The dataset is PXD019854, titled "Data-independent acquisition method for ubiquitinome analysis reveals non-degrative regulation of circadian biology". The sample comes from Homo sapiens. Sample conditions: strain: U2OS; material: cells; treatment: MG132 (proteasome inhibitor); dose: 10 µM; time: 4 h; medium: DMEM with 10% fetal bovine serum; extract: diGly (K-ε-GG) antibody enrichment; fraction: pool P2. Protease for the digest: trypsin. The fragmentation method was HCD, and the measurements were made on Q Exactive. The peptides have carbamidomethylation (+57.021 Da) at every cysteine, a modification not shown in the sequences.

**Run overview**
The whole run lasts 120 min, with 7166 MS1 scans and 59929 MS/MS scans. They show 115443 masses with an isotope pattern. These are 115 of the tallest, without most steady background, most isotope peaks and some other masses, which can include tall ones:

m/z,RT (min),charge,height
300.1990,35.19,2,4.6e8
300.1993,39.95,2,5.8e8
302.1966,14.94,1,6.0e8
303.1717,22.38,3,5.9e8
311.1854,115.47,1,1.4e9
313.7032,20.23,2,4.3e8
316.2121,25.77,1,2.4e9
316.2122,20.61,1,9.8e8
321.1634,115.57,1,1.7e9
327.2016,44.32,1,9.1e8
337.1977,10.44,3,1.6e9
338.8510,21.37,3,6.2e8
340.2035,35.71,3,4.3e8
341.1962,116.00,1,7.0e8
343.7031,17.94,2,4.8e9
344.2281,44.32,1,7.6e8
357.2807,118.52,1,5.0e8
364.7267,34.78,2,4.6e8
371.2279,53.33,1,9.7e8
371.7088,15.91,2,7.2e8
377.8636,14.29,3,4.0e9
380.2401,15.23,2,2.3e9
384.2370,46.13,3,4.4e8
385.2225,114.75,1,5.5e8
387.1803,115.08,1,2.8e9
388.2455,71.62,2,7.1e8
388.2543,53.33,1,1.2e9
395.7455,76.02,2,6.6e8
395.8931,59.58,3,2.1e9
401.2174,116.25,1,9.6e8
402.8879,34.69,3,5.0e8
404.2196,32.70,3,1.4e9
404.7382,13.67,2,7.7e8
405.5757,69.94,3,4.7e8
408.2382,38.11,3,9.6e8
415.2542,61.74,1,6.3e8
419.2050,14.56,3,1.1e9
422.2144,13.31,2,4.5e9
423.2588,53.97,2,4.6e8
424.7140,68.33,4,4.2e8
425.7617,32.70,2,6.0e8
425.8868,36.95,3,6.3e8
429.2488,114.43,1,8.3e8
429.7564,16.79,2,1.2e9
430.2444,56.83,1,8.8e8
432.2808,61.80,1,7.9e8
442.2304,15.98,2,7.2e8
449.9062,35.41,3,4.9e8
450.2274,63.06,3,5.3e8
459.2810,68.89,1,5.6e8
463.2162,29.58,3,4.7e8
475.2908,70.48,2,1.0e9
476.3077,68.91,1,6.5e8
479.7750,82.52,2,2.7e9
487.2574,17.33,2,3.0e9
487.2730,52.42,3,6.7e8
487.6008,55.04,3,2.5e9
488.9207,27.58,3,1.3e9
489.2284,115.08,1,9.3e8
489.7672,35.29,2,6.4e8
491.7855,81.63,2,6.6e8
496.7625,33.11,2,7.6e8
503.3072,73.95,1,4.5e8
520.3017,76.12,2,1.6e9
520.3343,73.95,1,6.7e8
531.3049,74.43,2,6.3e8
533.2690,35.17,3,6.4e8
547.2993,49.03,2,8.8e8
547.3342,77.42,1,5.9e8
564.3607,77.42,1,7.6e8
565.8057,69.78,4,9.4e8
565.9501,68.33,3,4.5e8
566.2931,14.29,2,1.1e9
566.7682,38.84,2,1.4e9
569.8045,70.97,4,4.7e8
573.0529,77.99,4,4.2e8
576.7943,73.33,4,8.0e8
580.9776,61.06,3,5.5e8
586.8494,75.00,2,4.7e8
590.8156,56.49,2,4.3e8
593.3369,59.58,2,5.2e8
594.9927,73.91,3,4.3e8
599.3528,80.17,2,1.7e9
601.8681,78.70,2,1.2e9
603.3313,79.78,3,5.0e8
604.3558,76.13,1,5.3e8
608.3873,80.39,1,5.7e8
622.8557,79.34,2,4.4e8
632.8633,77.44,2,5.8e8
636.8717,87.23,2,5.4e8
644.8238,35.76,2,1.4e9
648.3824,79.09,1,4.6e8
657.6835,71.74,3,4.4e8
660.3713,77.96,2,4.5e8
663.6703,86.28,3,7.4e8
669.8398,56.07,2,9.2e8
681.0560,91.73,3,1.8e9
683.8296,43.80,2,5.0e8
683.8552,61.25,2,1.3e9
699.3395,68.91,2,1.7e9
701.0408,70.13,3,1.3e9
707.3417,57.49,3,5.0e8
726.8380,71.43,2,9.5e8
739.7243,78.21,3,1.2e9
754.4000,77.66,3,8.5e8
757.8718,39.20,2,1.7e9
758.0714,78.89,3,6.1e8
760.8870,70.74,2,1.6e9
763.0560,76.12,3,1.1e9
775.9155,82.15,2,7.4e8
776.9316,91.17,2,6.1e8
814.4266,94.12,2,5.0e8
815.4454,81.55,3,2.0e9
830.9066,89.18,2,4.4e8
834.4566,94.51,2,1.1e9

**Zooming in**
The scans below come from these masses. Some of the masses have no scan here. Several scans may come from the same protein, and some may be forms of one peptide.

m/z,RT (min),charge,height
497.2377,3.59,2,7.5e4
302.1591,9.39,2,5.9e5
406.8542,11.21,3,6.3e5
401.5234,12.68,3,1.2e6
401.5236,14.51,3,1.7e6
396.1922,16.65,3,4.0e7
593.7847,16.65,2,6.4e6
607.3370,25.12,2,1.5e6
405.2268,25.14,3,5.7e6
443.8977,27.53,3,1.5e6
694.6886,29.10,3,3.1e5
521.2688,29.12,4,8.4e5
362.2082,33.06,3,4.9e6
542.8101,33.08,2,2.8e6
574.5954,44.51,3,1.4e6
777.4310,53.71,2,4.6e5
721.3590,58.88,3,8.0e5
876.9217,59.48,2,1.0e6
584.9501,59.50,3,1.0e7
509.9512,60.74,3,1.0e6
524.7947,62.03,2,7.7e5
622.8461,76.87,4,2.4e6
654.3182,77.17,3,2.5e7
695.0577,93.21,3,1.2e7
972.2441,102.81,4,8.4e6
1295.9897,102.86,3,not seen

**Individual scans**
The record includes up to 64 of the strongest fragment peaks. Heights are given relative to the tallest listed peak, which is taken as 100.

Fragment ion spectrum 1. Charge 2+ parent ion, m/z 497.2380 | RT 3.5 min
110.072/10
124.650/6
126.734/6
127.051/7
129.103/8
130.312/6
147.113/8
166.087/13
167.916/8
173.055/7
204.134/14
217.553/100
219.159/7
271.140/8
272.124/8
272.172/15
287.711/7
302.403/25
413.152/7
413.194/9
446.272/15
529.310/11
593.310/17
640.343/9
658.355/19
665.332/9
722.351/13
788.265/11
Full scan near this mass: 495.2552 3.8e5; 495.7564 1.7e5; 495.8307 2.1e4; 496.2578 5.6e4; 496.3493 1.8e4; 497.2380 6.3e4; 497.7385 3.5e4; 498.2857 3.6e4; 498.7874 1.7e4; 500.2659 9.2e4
Top candidate: GDVEM[Oxidation]K[GG]GK
ID confidence: 99%
Other candidates: nothing close
Source protein: Atrial natriuretic peptide receptor 1 (NPR1, P16066) (or a close relative)
Ion assignments: 129.103 y1-H2O; 147.113 y1; 173.055 b2; 204.134 y2; 272.124 b3; 446.272 y3; 529.310 y4-CH4SO; 593.310 y4; 658.355 y5-CH4SO; 722.351 y5

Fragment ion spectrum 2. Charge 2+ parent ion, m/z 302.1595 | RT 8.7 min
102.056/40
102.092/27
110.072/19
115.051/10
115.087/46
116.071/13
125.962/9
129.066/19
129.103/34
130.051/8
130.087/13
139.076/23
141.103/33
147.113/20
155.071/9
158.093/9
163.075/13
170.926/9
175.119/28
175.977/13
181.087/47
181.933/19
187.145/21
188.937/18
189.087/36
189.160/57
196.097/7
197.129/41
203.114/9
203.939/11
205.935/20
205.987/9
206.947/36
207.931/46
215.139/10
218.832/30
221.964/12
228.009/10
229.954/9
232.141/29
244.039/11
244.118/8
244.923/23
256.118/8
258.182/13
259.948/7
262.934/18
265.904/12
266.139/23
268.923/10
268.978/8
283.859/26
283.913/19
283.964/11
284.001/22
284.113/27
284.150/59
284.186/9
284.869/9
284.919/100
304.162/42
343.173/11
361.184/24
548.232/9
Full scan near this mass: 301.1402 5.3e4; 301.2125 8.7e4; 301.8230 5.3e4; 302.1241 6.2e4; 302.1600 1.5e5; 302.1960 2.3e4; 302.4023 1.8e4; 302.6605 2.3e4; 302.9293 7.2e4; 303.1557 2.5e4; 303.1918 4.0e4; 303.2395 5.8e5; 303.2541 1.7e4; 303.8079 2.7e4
Top candidate: unidentified

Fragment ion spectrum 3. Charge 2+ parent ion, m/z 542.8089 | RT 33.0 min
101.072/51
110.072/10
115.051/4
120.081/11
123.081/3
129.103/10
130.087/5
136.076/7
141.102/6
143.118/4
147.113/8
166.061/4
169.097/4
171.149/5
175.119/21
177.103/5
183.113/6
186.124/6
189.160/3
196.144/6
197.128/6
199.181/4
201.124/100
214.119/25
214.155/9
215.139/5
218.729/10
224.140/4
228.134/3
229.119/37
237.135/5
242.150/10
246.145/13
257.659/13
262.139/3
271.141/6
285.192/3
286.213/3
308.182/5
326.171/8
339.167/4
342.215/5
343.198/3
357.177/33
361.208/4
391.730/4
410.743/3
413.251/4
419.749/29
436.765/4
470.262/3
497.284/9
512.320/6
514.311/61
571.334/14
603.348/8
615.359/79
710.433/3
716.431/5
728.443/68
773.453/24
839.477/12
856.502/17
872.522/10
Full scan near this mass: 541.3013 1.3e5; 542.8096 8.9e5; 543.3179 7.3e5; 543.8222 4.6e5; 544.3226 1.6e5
Top candidate: DLQITPK[GG]R
ID confidence: 99%
Other candidates: nothing close
Source protein: Dual serine/threonine and tyrosine protein kinase (DSTYK, Q6XUX3)
Ion assignments: 101.072 immonium Q; 175.119 y1; 197.128 internal-IT-H2O; 201.124 a2; 214.155 internal-LQ-CO; 215.139 internal-IT; 229.119 b2; 242.150 internal-LQ; 308.182 y4^2; 339.167 b3-H2O; 343.198 internal-QIT; 357.177 b3; 419.749 y6-H2O^2; 470.262 b4; 497.284 y3-NH3; 514.311 y3; 615.359 y4; 710.433 y5-H2O; 728.443 y5; 839.477 y6-NH3; 856.502 y6

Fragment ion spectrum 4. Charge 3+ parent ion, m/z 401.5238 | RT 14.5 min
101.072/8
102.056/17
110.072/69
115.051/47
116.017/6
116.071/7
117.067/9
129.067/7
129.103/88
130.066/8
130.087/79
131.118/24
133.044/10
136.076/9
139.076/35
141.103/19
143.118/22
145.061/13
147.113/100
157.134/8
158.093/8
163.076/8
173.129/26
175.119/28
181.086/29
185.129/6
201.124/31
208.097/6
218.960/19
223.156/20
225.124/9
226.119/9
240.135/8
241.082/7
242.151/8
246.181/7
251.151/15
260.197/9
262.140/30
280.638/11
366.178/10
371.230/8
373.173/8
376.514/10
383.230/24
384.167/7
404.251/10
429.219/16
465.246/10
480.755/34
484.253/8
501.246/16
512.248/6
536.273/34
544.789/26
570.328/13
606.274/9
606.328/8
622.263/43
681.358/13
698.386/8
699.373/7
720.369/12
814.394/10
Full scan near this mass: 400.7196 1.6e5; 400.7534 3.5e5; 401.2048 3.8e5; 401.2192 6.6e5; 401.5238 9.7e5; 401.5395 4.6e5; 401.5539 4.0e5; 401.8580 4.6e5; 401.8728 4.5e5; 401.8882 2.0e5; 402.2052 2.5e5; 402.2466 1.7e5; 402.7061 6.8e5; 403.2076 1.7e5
Top candidate: GGSGSHNW[Oxidation]GTVK
ID confidence: 90%
Other candidates: nothing close
Source protein: SERPINE1 mRNA-binding protein 1 (SERBP1, Q8NC51)
Ion assignments: 110.072 immonium H; 115.051 b2; 129.103 y1-H2O; 130.087 y1-NH3; 147.113 y1; 246.181 y2; 404.251 y4; 429.219 y7^2; 501.246 y9^2; 606.328 y5; 720.369 y6

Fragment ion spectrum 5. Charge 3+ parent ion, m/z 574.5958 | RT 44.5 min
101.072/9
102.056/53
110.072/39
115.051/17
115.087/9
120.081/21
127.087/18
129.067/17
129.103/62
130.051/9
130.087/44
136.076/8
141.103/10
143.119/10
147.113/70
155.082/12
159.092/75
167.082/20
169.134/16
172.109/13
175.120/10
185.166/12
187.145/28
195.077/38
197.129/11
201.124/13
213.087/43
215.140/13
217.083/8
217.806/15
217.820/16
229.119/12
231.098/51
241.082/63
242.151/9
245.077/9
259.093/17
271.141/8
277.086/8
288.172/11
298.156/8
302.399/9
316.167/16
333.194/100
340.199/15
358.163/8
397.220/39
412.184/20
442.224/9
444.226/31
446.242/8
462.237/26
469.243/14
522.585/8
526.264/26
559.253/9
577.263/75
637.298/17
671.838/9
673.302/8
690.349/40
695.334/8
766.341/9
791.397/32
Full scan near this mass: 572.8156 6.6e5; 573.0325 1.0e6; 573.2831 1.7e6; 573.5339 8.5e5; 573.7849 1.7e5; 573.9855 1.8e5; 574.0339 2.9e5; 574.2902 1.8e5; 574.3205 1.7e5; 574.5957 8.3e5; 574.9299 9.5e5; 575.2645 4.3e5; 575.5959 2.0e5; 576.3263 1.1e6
Top candidate: EEGPK[GG]EM[Oxidation]TLDEWK
ID confidence: 99%
Other candidates: nothing close
Source protein: SERPINE1 mRNA-binding protein 1 (SERBP1, Q8NC51)
Ion assignments: 102.056 a1; 127.087 internal-GP-CO; 129.103 y1-H2O; 130.087 y1-NH3; 147.113 y1; 155.082 internal-GP; 159.092 immonium W; 187.145 internal-TL-CO; 197.129 internal-TL-H2O; 201.124 internal-LD-CO; 215.140 internal-TL; 217.083 internal-DE-CO; 229.119 internal-LD; 231.098 a2; 241.082 b2-H2O; 245.077 internal-DE; 259.093 b2; 277.086 internal-EM[Oxidation]; 316.167 y2-NH3; 333.194 y2; 340.199 internal-PK[GG]; 358.163 internal-LDE; 397.220 internal-GPK[GG]; 444.226 y3-H2O; 462.237 y3; 469.243 internal-PK[GG]E; 526.264 internal-EGPK[GG]; 559.253 y4-H2O; 577.263 y4; 637.298 b5-H2O; 690.349 y5; 766.341 b6-H2O; 791.397 y6

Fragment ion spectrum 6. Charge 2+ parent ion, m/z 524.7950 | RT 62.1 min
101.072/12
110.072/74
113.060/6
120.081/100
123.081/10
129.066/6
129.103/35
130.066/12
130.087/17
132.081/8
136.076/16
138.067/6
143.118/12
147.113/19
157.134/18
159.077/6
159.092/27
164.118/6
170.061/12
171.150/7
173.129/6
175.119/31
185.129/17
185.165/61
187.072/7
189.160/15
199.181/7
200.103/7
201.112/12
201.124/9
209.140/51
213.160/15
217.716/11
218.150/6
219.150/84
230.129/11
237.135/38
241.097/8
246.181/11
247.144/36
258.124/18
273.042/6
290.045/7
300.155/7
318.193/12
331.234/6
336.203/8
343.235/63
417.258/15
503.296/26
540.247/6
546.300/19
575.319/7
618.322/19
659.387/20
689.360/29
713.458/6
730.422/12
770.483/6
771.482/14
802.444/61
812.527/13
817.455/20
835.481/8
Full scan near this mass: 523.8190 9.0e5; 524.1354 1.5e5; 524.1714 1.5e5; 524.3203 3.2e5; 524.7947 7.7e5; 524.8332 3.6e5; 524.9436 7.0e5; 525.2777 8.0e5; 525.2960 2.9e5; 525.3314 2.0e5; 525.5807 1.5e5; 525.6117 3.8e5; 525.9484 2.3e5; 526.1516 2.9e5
Top candidate: FVLADQSLR
ID confidence: 99%
Other candidates: nothing close
Source protein: Myosin phosphatase Rho-interacting protein (MPRIP, Q6WCQ1)
Ion assignments: 101.072 immonium Q; 120.081 immonium F; 175.119 y1; 219.150 a2; 247.144 b2; 300.155 internal-LAD; 503.296 y4; 618.322 y5; 689.360 y6; 802.444 y7

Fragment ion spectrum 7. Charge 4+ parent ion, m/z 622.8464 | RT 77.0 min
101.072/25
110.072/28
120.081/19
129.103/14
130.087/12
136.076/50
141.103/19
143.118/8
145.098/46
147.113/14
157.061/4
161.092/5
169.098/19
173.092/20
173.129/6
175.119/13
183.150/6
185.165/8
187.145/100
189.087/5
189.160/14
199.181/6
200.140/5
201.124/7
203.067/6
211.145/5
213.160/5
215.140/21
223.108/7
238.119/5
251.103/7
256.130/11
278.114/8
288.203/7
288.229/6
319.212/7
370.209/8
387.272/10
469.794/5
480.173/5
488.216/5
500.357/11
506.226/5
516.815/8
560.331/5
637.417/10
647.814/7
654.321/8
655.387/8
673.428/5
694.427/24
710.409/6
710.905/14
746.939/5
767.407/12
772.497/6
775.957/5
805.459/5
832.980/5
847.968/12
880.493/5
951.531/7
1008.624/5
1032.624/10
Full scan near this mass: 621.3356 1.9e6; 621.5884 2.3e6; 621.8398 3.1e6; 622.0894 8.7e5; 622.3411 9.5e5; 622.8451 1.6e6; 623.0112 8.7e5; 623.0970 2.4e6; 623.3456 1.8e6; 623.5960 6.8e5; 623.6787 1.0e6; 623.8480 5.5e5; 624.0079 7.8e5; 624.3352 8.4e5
Top candidate: TSSIHQLIAPASYSPIQPHSLIK
ID confidence: 90%
Other candidates: nothing close
Source protein: Polyhomeotic-like protein 3 (PHC3, Q8NDX5)
Ion assignments: 101.072 immonium Q; 110.072 immonium H; 129.103 y1-H2O; 130.087 y1-NH3; 136.076 immonium Y; 147.113 y1; 161.092 a2; 187.145 y3^2; 189.087 b2; 238.119 internal-PAS-H2O; 256.130 internal-PAS; 506.226 internal-PASYS; 516.815 y9^2; 560.331 y10^2; 654.321 b6; 694.427 y6; 767.407 b7; 805.459 y7-NH3; 880.493 b8; 951.531 b9; 1032.624 y9

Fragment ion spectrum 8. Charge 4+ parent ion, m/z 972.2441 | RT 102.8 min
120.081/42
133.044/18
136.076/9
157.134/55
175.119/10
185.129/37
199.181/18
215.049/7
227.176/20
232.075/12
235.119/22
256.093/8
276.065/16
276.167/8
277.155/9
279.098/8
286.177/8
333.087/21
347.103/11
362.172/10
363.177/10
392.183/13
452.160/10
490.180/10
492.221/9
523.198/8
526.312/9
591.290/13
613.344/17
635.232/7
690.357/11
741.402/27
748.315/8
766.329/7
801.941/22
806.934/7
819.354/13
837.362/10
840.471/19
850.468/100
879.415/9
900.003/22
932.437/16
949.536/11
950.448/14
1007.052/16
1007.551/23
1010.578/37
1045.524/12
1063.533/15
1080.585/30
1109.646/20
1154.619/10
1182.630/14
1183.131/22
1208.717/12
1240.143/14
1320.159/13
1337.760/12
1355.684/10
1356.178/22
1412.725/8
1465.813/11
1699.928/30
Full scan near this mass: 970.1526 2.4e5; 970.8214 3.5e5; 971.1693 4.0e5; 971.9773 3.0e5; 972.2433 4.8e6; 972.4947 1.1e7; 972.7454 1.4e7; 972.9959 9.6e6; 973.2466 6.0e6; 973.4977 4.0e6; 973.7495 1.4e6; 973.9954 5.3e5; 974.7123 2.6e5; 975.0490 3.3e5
Top candidate: ALTGSEDYLLLACDGFFDVVPHQEVVGLVQSHLTR
ID confidence: 99%
Other candidates: nothing close
Source protein: Protein phosphatase 1F (PPM1F, P49593)
Ion assignments: 120.081 immonium F; 133.044 immonium C(cam); 136.076 immonium Y; 157.134 a2; 175.119 y1; 185.129 b2; 199.181 internal-LL-CO; 227.176 internal-LL; 232.075 internal-AC; 235.119 internal-PH; 276.065 internal-CD; 276.167 y2; 277.155 internal-YL; 279.098 internal-DY; 286.177 b3; 333.087 internal-CDG; 347.103 internal-ACD; 362.172 internal-FDV; 363.177 internal-PHQ; 392.183 internal-DYL; 492.221 internal-PHQE; 526.312 y4; 591.290 internal-PHQEV; 613.344 y5; 690.357 internal-PHQEVV; 741.402 y6; 801.941 y14^2; 819.354 b8-H2O; 837.362 b8; 840.471 y7; 850.468 y15^2; 900.003 y16^2; 932.437 b9-H2O; 949.536 y17^2; 950.448 b9; 1007.052 y18^2; 1007.551 y18^2+i; 1010.578 y9; 1045.524 b10-H2O; 1063.533 b10; 1080.585 y19^2; 1109.646 y10; 1182.630 y21^2; 1183.131 y21^2+i; 1208.717 y11; 1240.143 y22^2; 1320.159 y23^2; 1337.760 y12; 1355.684 y24^2; 1356.178 y24^2+i; 1465.813 y13; 1699.928 y15

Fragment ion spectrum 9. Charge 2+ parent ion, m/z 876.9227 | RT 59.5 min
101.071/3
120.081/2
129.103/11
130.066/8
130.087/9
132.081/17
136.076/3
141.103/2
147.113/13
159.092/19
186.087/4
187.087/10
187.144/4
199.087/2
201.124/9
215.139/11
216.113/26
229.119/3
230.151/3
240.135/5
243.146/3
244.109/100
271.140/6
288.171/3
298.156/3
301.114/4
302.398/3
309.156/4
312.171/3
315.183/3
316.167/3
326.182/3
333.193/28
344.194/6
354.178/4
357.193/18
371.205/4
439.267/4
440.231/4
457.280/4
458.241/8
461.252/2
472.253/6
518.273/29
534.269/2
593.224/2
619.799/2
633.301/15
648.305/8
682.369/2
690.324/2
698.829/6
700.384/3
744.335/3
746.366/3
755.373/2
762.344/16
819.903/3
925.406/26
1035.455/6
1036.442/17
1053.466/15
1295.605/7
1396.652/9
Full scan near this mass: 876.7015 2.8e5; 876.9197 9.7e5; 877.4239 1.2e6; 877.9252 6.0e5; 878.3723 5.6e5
Top candidate: GWLTK[GG]QYEDGQWK
ID confidence: 99%
Other candidates: nothing close
Source protein: Myosin phosphatase Rho-interacting protein (MPRIP, Q6WCQ1)
Ion assignments: 101.071 immonium Q; 129.103 y1-H2O; 130.087 y1-NH3; 136.076 immonium Y; 147.113 y1; 159.092 immonium W; 186.087 internal-GQ; 187.144 internal-LT-CO; 215.139 internal-LT; 216.113 a2; 244.109 b2; 301.114 internal-DGQ; 315.183 y2-H2O; 316.167 y2-NH3; 326.182 internal-TK[GG]-H2O; 333.193 y2; 344.194 internal-TK[GG]; 357.193 b3; 371.205 internal-K[GG]Q; 439.267 internal-LTK[GG]-H2O; 440.231 b4-H2O; 457.280 internal-LTK[GG]; 458.241 b4; 461.252 y3; 472.253 internal-TK[GG]Q; 518.273 y4; 534.269 internal-K[GG]QY; 633.301 y5; 648.305 y9^2; 682.369 b5-H2O; 690.324 y10-NH3^2; 698.829 y10^2; 700.384 b5; 744.335 y6-H2O; 746.366 y11-H2O^2; 755.373 y11^2; 762.344 y6; 925.406 y7; 1035.455 y8-H2O; 1036.442 y8-NH3; 1053.466 y8; 1295.605 y9; 1396.652 y10

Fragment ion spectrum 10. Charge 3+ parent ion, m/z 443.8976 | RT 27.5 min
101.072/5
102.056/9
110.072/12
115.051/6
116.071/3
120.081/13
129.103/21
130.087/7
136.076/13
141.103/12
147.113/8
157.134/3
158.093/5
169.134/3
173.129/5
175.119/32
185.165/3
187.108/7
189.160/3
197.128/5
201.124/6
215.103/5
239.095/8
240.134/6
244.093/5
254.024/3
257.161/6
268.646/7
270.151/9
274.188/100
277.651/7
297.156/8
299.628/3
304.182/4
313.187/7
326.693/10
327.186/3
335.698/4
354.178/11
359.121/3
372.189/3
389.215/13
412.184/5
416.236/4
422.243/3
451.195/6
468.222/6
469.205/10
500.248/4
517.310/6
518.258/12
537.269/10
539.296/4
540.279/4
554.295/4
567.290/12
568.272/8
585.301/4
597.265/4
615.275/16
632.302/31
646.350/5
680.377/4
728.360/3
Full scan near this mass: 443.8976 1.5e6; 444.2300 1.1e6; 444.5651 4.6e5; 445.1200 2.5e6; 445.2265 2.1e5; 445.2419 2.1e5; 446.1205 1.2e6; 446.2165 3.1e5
Top candidate: QK[GG]DVLNEDVR
ID confidence: 99%
Other candidates: nothing close
Source protein: Rho-associated protein kinase 2 (ROCK2, O75116)
Ion assignments: 101.072 a1; 102.056 immonium E; 158.093 y1-NH3; 175.119 y1; 187.108 internal-DV-CO; 215.103 internal-DV; 244.093 internal-NE; 257.161 y2-NH3; 274.188 y2; 354.178 b2-NH3; 359.121 internal-NED; 372.189 y3-NH3; 389.215 y3; 468.222 b3-H2O; 469.205 b3-NH3; 500.248 y4-H2O; 518.258 y4; 567.290 b4-H2O; 568.272 b4-NH3; 585.301 b4; 615.275 y5-NH3; 632.302 y5; 680.377 b5-H2O; 728.360 y6-NH3

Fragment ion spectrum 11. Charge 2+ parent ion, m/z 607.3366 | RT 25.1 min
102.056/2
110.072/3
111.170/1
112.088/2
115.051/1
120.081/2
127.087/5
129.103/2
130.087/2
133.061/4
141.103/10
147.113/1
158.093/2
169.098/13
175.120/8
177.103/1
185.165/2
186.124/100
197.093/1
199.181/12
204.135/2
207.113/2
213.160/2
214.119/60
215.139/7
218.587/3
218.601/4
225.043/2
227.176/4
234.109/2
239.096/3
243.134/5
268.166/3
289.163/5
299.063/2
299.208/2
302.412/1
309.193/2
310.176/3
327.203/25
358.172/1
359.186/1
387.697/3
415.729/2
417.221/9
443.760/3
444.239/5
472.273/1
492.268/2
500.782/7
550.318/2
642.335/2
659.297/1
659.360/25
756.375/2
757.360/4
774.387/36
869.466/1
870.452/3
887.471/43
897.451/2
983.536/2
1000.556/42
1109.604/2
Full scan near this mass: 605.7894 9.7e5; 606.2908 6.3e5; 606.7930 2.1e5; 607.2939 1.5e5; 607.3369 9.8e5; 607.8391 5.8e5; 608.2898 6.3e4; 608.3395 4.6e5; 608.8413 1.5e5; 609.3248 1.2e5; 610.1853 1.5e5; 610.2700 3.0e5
Top candidate: NVLLDK[GG]QNR
ID confidence: 99%
Other candidates: nothing close
Source protein: Dual serine/threonine and tyrosine protein kinase (DSTYK, Q6XUX3)
Ion assignments: 112.088 immonium R-NH3; 158.093 y1-NH3; 175.120 y1; 185.165 internal-VL-CO; 186.124 a2; 197.093 b2-NH3; 199.181 internal-LL-CO; 213.160 internal-VL; 214.119 b2; 227.176 internal-LL; 289.163 y2; 299.208 a3; 309.193 b3-H2O; 310.176 b3-NH3; 327.203 b3; 358.172 internal-DK[GG]; 387.697 y5^2; 417.221 y3; 444.239 y6^2; 492.268 y7-NH3^2; 500.782 y7^2; 550.318 y8^2; 642.335 y4-NH3; 659.360 y4; 756.375 y5-H2O; 757.360 y5-NH3; 774.387 y5; 869.466 y6-H2O; 870.452 y6-NH3; 887.471 y6; 983.536 y7-NH3; 1000.556 y7

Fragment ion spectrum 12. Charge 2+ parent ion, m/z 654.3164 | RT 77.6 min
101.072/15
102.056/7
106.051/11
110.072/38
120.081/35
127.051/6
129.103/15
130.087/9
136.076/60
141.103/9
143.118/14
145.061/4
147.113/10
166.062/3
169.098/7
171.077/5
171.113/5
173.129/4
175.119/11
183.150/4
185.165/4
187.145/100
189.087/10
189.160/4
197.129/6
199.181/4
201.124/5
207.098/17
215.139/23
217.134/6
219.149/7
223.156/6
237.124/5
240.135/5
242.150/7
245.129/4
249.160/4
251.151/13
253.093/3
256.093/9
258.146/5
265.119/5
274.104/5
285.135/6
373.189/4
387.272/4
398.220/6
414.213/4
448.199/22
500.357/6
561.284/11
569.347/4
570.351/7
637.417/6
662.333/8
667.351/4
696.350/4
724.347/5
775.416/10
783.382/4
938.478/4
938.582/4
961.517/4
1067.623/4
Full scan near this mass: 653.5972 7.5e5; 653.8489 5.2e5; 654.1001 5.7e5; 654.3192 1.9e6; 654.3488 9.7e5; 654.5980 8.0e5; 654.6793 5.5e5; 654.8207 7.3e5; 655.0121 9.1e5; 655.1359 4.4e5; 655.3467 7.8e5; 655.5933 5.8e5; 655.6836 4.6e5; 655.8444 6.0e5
Top candidate: TLYFHIYYTS
ID confidence: 85%
Other candidates: nothing close
Source protein: Protein TMED8 (TMED8, Q6PL24)
Ion assignments: 106.051 y1; 110.072 immonium H; 120.081 immonium F; 136.076 immonium Y; 187.145 a2; 189.087 y2-H2O; 197.129 b2-H2O; 207.098 y2; 215.139 b2; 223.156 internal-HI-CO; 237.124 internal-YT-CO; 251.151 internal-HI; 265.119 internal-YT; 285.135 internal-FH; 398.220 internal-FHI; 414.213 internal-HIY; 448.199 internal-YFH; 561.284 internal-LYFH; 662.333 b5; 775.416 b6; 938.478 b7

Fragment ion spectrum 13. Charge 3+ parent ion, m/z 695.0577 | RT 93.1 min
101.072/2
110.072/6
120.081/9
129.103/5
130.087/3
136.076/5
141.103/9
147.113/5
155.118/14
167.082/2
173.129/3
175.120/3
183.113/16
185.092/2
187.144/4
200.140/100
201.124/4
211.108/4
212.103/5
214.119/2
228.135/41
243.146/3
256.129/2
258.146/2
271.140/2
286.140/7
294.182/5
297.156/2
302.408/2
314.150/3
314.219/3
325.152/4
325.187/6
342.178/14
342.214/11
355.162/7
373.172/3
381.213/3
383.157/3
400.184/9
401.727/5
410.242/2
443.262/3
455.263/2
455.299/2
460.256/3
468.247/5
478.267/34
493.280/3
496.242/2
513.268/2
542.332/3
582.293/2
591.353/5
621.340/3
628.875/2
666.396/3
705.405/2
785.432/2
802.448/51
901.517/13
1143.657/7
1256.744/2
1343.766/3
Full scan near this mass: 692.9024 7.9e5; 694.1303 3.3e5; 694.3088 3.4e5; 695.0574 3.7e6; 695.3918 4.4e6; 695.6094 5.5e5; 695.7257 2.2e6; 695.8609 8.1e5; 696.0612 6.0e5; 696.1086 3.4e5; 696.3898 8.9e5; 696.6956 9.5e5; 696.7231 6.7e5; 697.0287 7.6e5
Top candidate: NINIGDISIK[GG]VPNLPSFK
ID confidence: 99%
Other candidates: nothing close
Source protein: AP-3 complex subunit sigma-1 (AP3S1, Q92572)
Ion assignments: 120.081 immonium F; 129.103 y1-H2O; 130.087 y1-NH3; 147.113 y1; 167.082 internal-PS-H2O; 173.129 internal-IS-CO; 183.113 internal-IS-H2O; 185.092 internal-PS; 200.140 a2; 201.124 internal-IS; 211.108 b2-NH3; 212.103 internal-PN; 228.135 b2; 286.140 internal-IGD; 294.182 y2; 314.219 internal-K[GG]V-CO; 325.152 b3-NH3; 325.187 internal-PNL; 342.178 b3; 342.214 internal-K[GG]V; 373.172 internal-GDIS; 381.213 y3; 400.184 internal-NIGD; 401.727 y7^2; 443.262 internal-SIK[GG]; 455.263 b4; 455.299 internal-IK[GG]V; 460.256 y4-H2O; 478.267 y4; 542.332 internal-SIK[GG]V; 591.353 y5; 628.875 y10^2; 802.448 y7; 901.517 y8; 1143.657 y9; 1256.744 y10; 1343.766 y11

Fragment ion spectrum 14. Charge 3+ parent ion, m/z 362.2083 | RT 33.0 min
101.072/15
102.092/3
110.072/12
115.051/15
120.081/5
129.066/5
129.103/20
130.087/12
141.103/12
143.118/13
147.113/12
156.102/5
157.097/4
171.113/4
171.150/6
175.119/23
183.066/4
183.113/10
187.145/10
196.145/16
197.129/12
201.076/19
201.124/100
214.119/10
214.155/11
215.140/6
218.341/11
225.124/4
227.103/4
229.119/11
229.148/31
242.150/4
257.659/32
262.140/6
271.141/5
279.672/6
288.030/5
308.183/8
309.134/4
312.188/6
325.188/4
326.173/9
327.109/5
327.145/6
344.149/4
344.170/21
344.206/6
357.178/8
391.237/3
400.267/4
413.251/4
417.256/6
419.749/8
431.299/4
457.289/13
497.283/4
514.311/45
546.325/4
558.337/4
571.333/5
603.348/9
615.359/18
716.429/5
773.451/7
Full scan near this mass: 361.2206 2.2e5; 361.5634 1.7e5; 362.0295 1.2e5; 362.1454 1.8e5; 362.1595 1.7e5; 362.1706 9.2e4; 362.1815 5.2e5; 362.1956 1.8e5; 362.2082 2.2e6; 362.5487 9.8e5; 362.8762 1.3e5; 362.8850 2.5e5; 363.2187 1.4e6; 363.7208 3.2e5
The same neutral mass as scan 3, at another charge and at about the same time. Recurring here: scan 3's b2, b3, y1, y3, y4 and y4^2.
Top candidate: DLQITPK[GG]R
ID confidence: 99%
Other candidates: nothing close
Source protein: Dual serine/threonine and tyrosine protein kinase (DSTYK, Q6XUX3)
Ion assignments: 101.072 immonium Q; 175.119 y1; 201.124 a2; 229.119 b2; 257.659 y3^2; 308.183 y4^2; 357.178 b3; 417.256 y2; 419.749 y6-H2O^2; 497.283 y3-NH3; 514.311 y3; 615.359 y4

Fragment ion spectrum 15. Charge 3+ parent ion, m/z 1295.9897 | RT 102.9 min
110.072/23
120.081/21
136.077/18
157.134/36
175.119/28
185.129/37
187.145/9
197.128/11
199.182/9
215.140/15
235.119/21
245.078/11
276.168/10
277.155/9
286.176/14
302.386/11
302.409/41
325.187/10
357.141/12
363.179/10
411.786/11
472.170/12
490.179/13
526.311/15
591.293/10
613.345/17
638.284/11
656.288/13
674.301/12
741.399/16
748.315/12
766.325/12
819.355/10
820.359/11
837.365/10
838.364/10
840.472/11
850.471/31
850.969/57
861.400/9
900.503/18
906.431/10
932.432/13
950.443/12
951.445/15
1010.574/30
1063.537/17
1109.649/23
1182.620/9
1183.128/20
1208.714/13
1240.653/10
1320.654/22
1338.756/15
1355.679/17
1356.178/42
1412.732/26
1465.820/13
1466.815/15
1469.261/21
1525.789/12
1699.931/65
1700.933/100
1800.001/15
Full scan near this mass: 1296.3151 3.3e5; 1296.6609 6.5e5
Same neutral mass as scan 8, at another charge and at about the same time. Shared peaks include that scan's y9, y10, y11, y13, y15, y15^2, y21^2 and y24^2.
Top candidate: ALTGSEDYLLLACDGFFDVVPHQEVVGLVQSHLTR
ID confidence: 99%
Other candidates: nothing close
Source protein: Protein phosphatase 1F (PPM1F, P49593)
Ion assignments: 110.072 immonium H; 120.081 immonium F; 136.077 immonium Y; 157.134 a2; 175.119 y1; 185.129 b2; 187.145 internal-LT-CO; 197.128 internal-VP; 215.140 internal-LT; 235.119 internal-PH; 245.078 internal-ED; 276.168 y2; 277.155 internal-YL; 286.176 b3; 325.187 b4-H2O; 363.179 internal-PHQ; 526.311 y4; 591.293 internal-PHQEV; 613.345 y5; 656.288 b7-H2O; 674.301 b7; 741.399 y6; 819.355 b8-H2O; 837.365 b8; 838.364 b8+i; 840.472 y7; 850.471 y15^2; 850.969 y15^2+i; 932.432 b9-H2O; 950.443 b9; 1010.574 y9; 1063.537 b10; 1109.649 y10; 1182.620 y21^2; 1183.128 y21^2+i; 1208.714 y11; 1355.679 y24^2; 1356.178 y24^2+i; 1465.820 y13; 1466.815 y13+i; 1699.931 y15; 1700.933 y15+i

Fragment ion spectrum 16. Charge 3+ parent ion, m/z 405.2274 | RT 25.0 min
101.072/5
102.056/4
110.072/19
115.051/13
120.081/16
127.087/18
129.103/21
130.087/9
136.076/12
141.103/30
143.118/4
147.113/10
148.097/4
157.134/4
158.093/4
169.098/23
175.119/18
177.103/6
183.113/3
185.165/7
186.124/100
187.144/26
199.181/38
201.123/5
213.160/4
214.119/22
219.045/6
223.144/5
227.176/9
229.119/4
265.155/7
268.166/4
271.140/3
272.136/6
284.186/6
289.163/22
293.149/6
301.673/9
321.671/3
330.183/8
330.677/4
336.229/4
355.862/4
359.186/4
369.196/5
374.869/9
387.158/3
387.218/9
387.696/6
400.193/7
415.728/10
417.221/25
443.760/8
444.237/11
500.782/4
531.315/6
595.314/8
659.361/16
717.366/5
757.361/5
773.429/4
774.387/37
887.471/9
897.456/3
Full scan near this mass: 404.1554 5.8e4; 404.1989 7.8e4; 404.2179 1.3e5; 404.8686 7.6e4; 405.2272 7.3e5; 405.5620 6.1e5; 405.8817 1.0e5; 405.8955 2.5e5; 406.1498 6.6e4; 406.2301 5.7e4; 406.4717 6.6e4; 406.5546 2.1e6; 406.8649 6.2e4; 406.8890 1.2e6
The same neutral mass as scan 11, at another charge and at about the same time. Recurring here: scan 11's y2, y3, y4, y5, y5^2, y6, y6^2 and y7^2.
Top candidate: NVLLDK[GG]QNR
ID confidence: 99%
Other candidates: nothing close
Source protein: Dual serine/threonine and tyrosine protein kinase (DSTYK, Q6XUX3)
Ion assignments: 101.072 immonium Q; 158.093 y1-NH3; 175.119 y1; 185.165 internal-VL-CO; 186.124 a2; 199.181 internal-LL-CO; 201.123 internal-LD-CO; 213.160 internal-VL; 214.119 b2; 227.176 internal-LL; 229.119 internal-LD; 272.136 y2-NH3; 289.163 y2; 321.671 y4-NH3^2; 330.183 y4^2; 387.696 y5^2; 400.193 y3-NH3; 417.221 y3; 444.237 y6^2; 500.782 y7^2; 659.361 y4; 757.361 y5-NH3; 774.387 y5; 887.471 y6

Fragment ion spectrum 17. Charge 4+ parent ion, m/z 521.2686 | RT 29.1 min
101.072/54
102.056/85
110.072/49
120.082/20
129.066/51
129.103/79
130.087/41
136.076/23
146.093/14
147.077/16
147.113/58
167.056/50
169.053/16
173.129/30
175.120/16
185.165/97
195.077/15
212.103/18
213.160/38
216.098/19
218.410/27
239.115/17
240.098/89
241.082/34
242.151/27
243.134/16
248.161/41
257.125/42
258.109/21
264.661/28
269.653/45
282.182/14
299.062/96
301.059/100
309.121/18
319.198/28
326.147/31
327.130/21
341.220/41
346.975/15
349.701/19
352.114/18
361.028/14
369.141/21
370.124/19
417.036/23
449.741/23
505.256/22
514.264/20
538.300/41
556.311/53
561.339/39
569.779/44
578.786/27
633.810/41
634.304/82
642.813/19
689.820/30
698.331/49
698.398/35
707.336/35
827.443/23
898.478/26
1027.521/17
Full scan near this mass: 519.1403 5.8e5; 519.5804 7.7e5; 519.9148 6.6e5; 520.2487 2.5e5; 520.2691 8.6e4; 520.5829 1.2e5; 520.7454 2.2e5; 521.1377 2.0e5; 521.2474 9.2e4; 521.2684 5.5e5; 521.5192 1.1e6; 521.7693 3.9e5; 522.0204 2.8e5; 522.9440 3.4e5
Top candidate: VIQQSLEQEEAEHK[GG]ATK
ID confidence: 99%
Other candidates: nothing close
Source protein: Rho-associated protein kinase 2 (ROCK2, O75116)
Ion assignments: 101.072 immonium Q; 102.056 immonium E; 110.072 immonium H; 129.103 y1-H2O; 130.087 y1-NH3; 147.113 y1; 185.165 a2; 213.160 b2; 216.098 internal-QS; 240.098 internal-EQ-H2O; 242.151 internal-IQ; 243.134 internal-LE; 248.161 y2; 257.125 internal-QQ; 258.109 internal-EQ; 319.198 y3; 341.220 b3; 349.701 y5^2; 449.741 y7^2; 505.256 y8-H2O^2; 514.264 y8^2; 538.300 b5-H2O; 556.311 b5; 561.339 y4; 569.779 y9-H2O^2; 578.786 y9^2; 633.810 y10-H2O^2; 634.304 y10-NH3^2; 642.813 y10^2; 698.331 y11-H2O^2; 698.398 y5; 707.336 y11^2; 827.443 y6; 898.478 y7; 1027.521 y8

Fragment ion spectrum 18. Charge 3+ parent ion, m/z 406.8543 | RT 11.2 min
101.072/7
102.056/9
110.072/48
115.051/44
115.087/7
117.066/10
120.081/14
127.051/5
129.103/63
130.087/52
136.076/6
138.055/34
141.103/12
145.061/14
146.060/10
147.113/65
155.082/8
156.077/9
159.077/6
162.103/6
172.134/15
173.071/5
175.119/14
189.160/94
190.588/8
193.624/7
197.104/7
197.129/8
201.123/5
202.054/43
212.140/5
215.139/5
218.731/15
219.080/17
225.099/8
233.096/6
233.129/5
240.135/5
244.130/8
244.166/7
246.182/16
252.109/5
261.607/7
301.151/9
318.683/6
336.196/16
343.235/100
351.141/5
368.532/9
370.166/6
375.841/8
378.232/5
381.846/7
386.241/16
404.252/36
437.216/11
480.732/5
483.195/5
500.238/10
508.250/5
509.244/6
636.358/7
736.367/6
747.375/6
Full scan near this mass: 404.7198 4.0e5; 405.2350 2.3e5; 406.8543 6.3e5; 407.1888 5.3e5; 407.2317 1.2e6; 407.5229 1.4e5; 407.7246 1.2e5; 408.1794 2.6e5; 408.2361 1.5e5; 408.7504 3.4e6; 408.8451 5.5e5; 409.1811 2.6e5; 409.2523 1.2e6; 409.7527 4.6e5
Compared with scan 4, this peptide measures about 15.99 Da heavier. Recurring here: scan 4's b2, y1, y2 and y4. Shifted by that mass, divided by the ion's charge: scan 4's y6 to 736.367, y7^2 to 437.216, y9^2 to 509.244.
Top candidate: GGSGSHNW[Dioxidation]GTVK
ID confidence: 90%
Other candidates: nothing close
Source protein: SERPINE1 mRNA-binding protein 1 (SERBP1, Q8NC51)
Ion assignments: 110.072 immonium H; 115.051 b2; 129.103 y1-H2O; 130.087 y1-NH3; 147.113 y1; 193.624 y4-H2O^2; 233.096 b6-H2O^2; 246.182 y2; 386.241 y4-H2O; 404.252 y4; 437.216 y7^2; 480.732 y8^2; 483.195 b6; 500.238 y9-H2O^2; 509.244 y9^2; 736.367 y6

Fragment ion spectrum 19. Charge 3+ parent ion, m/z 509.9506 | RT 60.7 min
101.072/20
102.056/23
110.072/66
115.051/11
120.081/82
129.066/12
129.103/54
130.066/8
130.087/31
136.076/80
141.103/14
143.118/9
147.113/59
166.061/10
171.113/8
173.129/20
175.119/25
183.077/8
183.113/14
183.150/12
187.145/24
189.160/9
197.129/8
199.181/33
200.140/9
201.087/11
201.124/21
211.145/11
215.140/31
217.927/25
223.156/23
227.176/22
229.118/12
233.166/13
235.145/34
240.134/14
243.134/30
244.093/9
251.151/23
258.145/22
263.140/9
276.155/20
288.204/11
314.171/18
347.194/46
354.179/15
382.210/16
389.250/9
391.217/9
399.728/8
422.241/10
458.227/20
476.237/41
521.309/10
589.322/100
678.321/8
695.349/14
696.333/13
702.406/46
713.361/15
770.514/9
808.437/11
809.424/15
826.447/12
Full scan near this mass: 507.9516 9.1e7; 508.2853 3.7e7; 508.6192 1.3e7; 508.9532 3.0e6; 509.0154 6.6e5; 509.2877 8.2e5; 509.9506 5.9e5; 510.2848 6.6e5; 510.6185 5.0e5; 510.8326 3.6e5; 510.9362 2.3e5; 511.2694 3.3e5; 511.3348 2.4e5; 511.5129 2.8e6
Top candidate: QK[GG]VENLLLEAEK
ID confidence: 99%
Other candidates: nothing close
Source protein: Rho-associated protein kinase 2 (ROCK2, O75116)
Ion assignments: 101.072 a1; 102.056 immonium E; 129.103 y1-H2O; 130.087 y1-NH3; 147.113 y1; 258.145 y2-H2O; 276.155 y2; 314.171 internal-LEA; 347.194 y3; 354.179 b2-NH3; 458.227 y4-H2O; 476.237 y4; 589.322 y5; 695.349 b5-H2O; 696.333 b5-NH3; 702.406 y6; 713.361 b5; 808.437 b6-H2O; 809.424 b6-NH3; 826.447 b6

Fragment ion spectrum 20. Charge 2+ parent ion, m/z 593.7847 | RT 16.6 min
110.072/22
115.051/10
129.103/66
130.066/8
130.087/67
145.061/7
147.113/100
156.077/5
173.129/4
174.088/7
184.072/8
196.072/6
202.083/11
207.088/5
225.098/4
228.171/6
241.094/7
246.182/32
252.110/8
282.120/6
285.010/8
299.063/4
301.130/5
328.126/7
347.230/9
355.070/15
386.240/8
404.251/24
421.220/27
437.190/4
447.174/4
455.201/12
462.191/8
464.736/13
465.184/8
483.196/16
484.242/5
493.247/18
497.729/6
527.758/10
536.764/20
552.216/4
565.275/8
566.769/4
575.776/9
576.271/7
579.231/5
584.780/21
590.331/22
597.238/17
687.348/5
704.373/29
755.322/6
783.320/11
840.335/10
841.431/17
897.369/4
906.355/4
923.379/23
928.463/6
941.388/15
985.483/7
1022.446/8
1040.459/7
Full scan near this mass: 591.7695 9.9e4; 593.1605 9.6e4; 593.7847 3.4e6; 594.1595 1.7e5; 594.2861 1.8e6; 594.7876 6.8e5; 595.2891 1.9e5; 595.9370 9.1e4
Against scan 4, this peptide measures about 15.99 Da lighter. Shared peaks include that scan's b2, y1, y2 and y4. Shifted by that mass, divided by the ion's charge: scan 4's y5 to 590.331, y6 to 704.373, y7^2 to 421.220, y9^2 to 493.247.
Top candidate: GGSGSHNWGTVK
ID confidence: 99%
Other candidates: nothing close
Source protein: SERPINE1 mRNA-binding protein 1 (SERBP1, Q8NC51)
Ion assignments: 110.072 immonium H; 115.051 b2; 129.103 y1-H2O; 130.087 y1-NH3; 145.061 internal-GS; 147.113 y1; 174.088 a3; 184.072 b3-H2O; 202.083 b3; 207.088 internal-SH-H2O; 225.098 internal-SH; 228.171 y2-H2O; 241.094 b4-H2O; 246.182 y2; 252.110 internal-HN; 282.120 internal-GSH; 301.130 internal-NW; 328.126 b5-H2O; 347.230 y3; 386.240 y4-H2O; 404.251 y4; 421.220 y7^2; 455.201 a6; 462.191 b10-H2O^2; 464.736 y8^2; 465.184 b6-H2O; 483.196 b6; 484.242 y9-H2O^2; 493.247 y9^2; 527.758 y10-H2O^2; 536.764 y10^2; 565.275 y11^2; 579.231 b7-H2O; 584.780 precursor-H2O^2; 590.331 y5; 597.238 b7; 687.348 y6-NH3; 704.373 y6; 755.322 a8; 783.320 b8; 840.335 b9; 841.431 y7; 923.379 b10-H2O; 928.463 y8; 941.388 b10; 985.483 y9; 1022.446 b11-H2O; 1040.459 b11

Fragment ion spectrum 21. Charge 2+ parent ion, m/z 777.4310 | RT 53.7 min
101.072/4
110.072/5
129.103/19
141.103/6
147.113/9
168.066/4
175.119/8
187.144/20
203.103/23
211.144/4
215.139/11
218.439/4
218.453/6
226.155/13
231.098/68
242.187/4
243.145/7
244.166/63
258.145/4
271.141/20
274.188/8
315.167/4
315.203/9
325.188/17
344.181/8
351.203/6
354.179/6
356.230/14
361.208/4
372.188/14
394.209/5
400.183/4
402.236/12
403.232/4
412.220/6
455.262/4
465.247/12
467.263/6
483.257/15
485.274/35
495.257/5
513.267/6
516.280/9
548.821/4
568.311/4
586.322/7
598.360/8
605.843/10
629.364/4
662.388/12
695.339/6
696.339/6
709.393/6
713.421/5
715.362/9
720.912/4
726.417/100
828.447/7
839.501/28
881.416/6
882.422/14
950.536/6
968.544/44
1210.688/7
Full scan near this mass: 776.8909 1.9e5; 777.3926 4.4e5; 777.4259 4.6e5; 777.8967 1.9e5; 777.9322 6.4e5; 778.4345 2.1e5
Top candidate: TELK[GG]EIPLNSAPK
ID confidence: 99%
Other candidates: nothing close
Source protein: Protein SYS1 homolog (SYS1, Q8N2H4)
Ion assignments: 129.103 y1-H2O; 147.113 y1; 203.103 a2; 211.144 internal-IP; 226.155 y2-H2O; 231.098 b2; 244.166 y2; 315.167 internal-LNS; 315.203 y3; 325.188 internal-PLN; 344.181 b3; 354.179 internal-K[GG]E-H2O; 356.230 internal-LK[GG]; 372.188 internal-K[GG]E; 402.236 y4; 412.220 internal-PLNS; 467.263 internal-ELK[GG]-H2O; 483.257 internal-PLNSA; 485.274 internal-ELK[GG]; 516.280 y5; 568.311 b4-H2O; 586.322 b4; 598.360 internal-LK[GG]EI; 605.843 y10^2; 629.364 y6; 662.388 y11^2; 709.393 y7-NH3; 715.362 b5; 726.417 y7; 828.447 b6; 839.501 y8; 950.536 y9-H2O; 968.544 y9; 1210.688 y10

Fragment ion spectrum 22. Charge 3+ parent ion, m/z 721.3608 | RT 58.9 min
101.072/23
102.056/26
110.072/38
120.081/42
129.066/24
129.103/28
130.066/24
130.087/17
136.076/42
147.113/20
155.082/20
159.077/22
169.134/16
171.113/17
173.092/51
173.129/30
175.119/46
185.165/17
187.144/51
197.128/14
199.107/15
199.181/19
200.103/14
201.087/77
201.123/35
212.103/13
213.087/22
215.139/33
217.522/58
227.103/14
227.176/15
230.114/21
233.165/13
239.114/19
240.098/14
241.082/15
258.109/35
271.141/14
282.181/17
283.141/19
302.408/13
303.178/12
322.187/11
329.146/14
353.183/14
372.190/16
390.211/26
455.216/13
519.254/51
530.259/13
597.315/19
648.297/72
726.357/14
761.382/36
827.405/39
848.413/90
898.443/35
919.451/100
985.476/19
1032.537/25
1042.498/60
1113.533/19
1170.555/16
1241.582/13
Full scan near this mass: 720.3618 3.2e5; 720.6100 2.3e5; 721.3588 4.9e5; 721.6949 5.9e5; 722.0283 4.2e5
Top candidate: QELTEK[GG]DATIASLEETNR
ID confidence: 99%
Other candidates: nothing close
Source protein: Rho-associated protein kinase 2 (ROCK2, O75116)
Ion assignments: 101.072 a1; 102.056 immonium E; 175.119 y1; 230.114 a2; 240.098 b2-H2O; 241.082 b2-NH3; 258.109 b2; 353.183 b3-H2O; 372.190 y6-H2O^2; 390.211 y3; 455.216 b4-NH3; 519.254 y4; 530.259 internal-K[GG]DAT; 648.297 y5; 761.382 y6; 848.413 y7; 919.451 y8; 985.476 b17-H2O^2; 1032.537 y9

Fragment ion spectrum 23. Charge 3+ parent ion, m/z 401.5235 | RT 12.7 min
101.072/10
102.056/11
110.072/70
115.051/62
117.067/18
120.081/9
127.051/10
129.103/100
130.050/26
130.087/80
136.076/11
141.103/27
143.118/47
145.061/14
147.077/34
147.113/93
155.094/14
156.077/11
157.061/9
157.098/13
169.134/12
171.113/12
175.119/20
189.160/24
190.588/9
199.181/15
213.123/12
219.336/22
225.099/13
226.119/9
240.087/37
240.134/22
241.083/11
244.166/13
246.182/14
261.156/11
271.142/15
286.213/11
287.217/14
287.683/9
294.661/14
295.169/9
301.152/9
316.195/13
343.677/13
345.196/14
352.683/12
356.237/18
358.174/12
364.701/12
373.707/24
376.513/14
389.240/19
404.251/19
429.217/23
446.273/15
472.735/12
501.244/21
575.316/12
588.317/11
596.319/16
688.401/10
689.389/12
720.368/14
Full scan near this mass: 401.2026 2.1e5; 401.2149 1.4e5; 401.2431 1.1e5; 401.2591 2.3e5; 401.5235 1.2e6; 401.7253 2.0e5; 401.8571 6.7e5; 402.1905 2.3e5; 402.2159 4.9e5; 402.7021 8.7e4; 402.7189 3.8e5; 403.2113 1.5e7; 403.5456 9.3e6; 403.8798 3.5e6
The same precursor as scan 4, but 2 min earlier. Recurring here: that scan's b2, y1, y2, y4, y6, y7^2 and y9^2.
Top candidate: GGSGSHNW[Oxidation]GTVK
ID confidence: 75%
Other candidates: nothing close
Source protein: SERPINE1 mRNA-binding protein 1 (SERBP1, Q8NC51), if the peptide is right
Ion assignments: 110.072 immonium H; 115.051 b2; 129.103 y1-H2O; 130.087 y1-NH3; 147.113 y1; 246.182 y2; 294.661 y5-H2O^2; 404.251 y4; 429.217 y7^2; 472.735 y8^2; 501.244 y9^2; 588.317 y5-H2O; 720.368 y6

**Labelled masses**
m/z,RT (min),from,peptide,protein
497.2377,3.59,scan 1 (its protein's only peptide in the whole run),GDVEM[Oxidation]K[GG]GK,NPR1 (or a close relative) (rests on one peptide)
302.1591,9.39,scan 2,unknown,-
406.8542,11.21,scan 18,GGSGSHNW[Dioxidation]GTVK,SERBP1
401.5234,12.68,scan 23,GGSGSHNW[Oxidation]GTVK (uncertain),"SERBP1, if the peptide is right"
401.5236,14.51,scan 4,GGSGSHNW[Oxidation]GTVK,SERBP1
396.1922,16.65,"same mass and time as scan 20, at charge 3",GGSGSHNWGTVK,SERBP1
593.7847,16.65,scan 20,GGSGSHNWGTVK,SERBP1
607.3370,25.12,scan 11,NVLLDK[GG]QNR,DSTYK
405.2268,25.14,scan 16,NVLLDK[GG]QNR,DSTYK
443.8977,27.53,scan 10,QK[GG]DVLNEDVR,ROCK2
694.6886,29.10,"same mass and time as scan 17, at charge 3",VIQQSLEQEEAEHK[GG]ATK,ROCK2
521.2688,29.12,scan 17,VIQQSLEQEEAEHK[GG]ATK,ROCK2
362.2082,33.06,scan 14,DLQITPK[GG]R,DSTYK
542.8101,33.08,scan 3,DLQITPK[GG]R,DSTYK
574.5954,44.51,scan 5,EEGPK[GG]EM[Oxidation]TLDEWK,SERBP1
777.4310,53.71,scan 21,TELK[GG]EIPLNSAPK,SYS1
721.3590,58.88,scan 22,QELTEK[GG]DATIASLEETNR,ROCK2
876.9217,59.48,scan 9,GWLTK[GG]QYEDGQWK,MPRIP
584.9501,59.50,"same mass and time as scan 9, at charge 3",GWLTK[GG]QYEDGQWK,MPRIP
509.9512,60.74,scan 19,QK[GG]VENLLLEAEK,ROCK2
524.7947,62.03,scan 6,FVLADQSLR,MPRIP
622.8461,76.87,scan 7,TSSIHQLIAPASYSPIQPHSLIK,PHC3
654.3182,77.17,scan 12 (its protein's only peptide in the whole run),TLYFHIYYTS,TMED8 (rests on one peptide)
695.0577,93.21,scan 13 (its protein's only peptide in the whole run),NINIGDISIK[GG]VPNLPSFK,AP3S1 (rests on one peptide)
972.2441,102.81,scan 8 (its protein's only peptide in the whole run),ALTGSEDYLLLACDGFFDVVPHQEVVGLVQSHLTR,PPM1F (rests on one peptide)
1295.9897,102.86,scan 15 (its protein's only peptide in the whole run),ALTGSEDYLLLACDGFFDVVPHQEVVGLVQSHLTR,PPM1F (rests on one peptide)

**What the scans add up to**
- Scans 3, 11, 14 and 16: 2 peptides of Dual serine/threonine and tyrosine protein kinase (DSTYK, Q6XUX3). These scans cover residues 383-390 and 782-790 of its 929 residues.
- Scans 4, 5, 18 and 20: 2 peptides of SERPINE1 mRNA-binding protein 1 (SERBP1, Q8NC51). These scans cover residues 217-228 and 282-294 of its 408 residues. Scan 23 may belong here too.
- Scans 6 and 9: 2 peptides of Myosin phosphatase Rho-interacting protein (MPRIP, Q6WCQ1). These scans cover residues 392-404 and 408-416 of its 1025 residues.
- Scans 10, 17, 19 and 22: 4 peptides of Rho-associated protein kinase 2 (ROCK2, O75116). These scans cover residues 696-712, 748-759, 781-790 and 959-976 of its 1388 residues.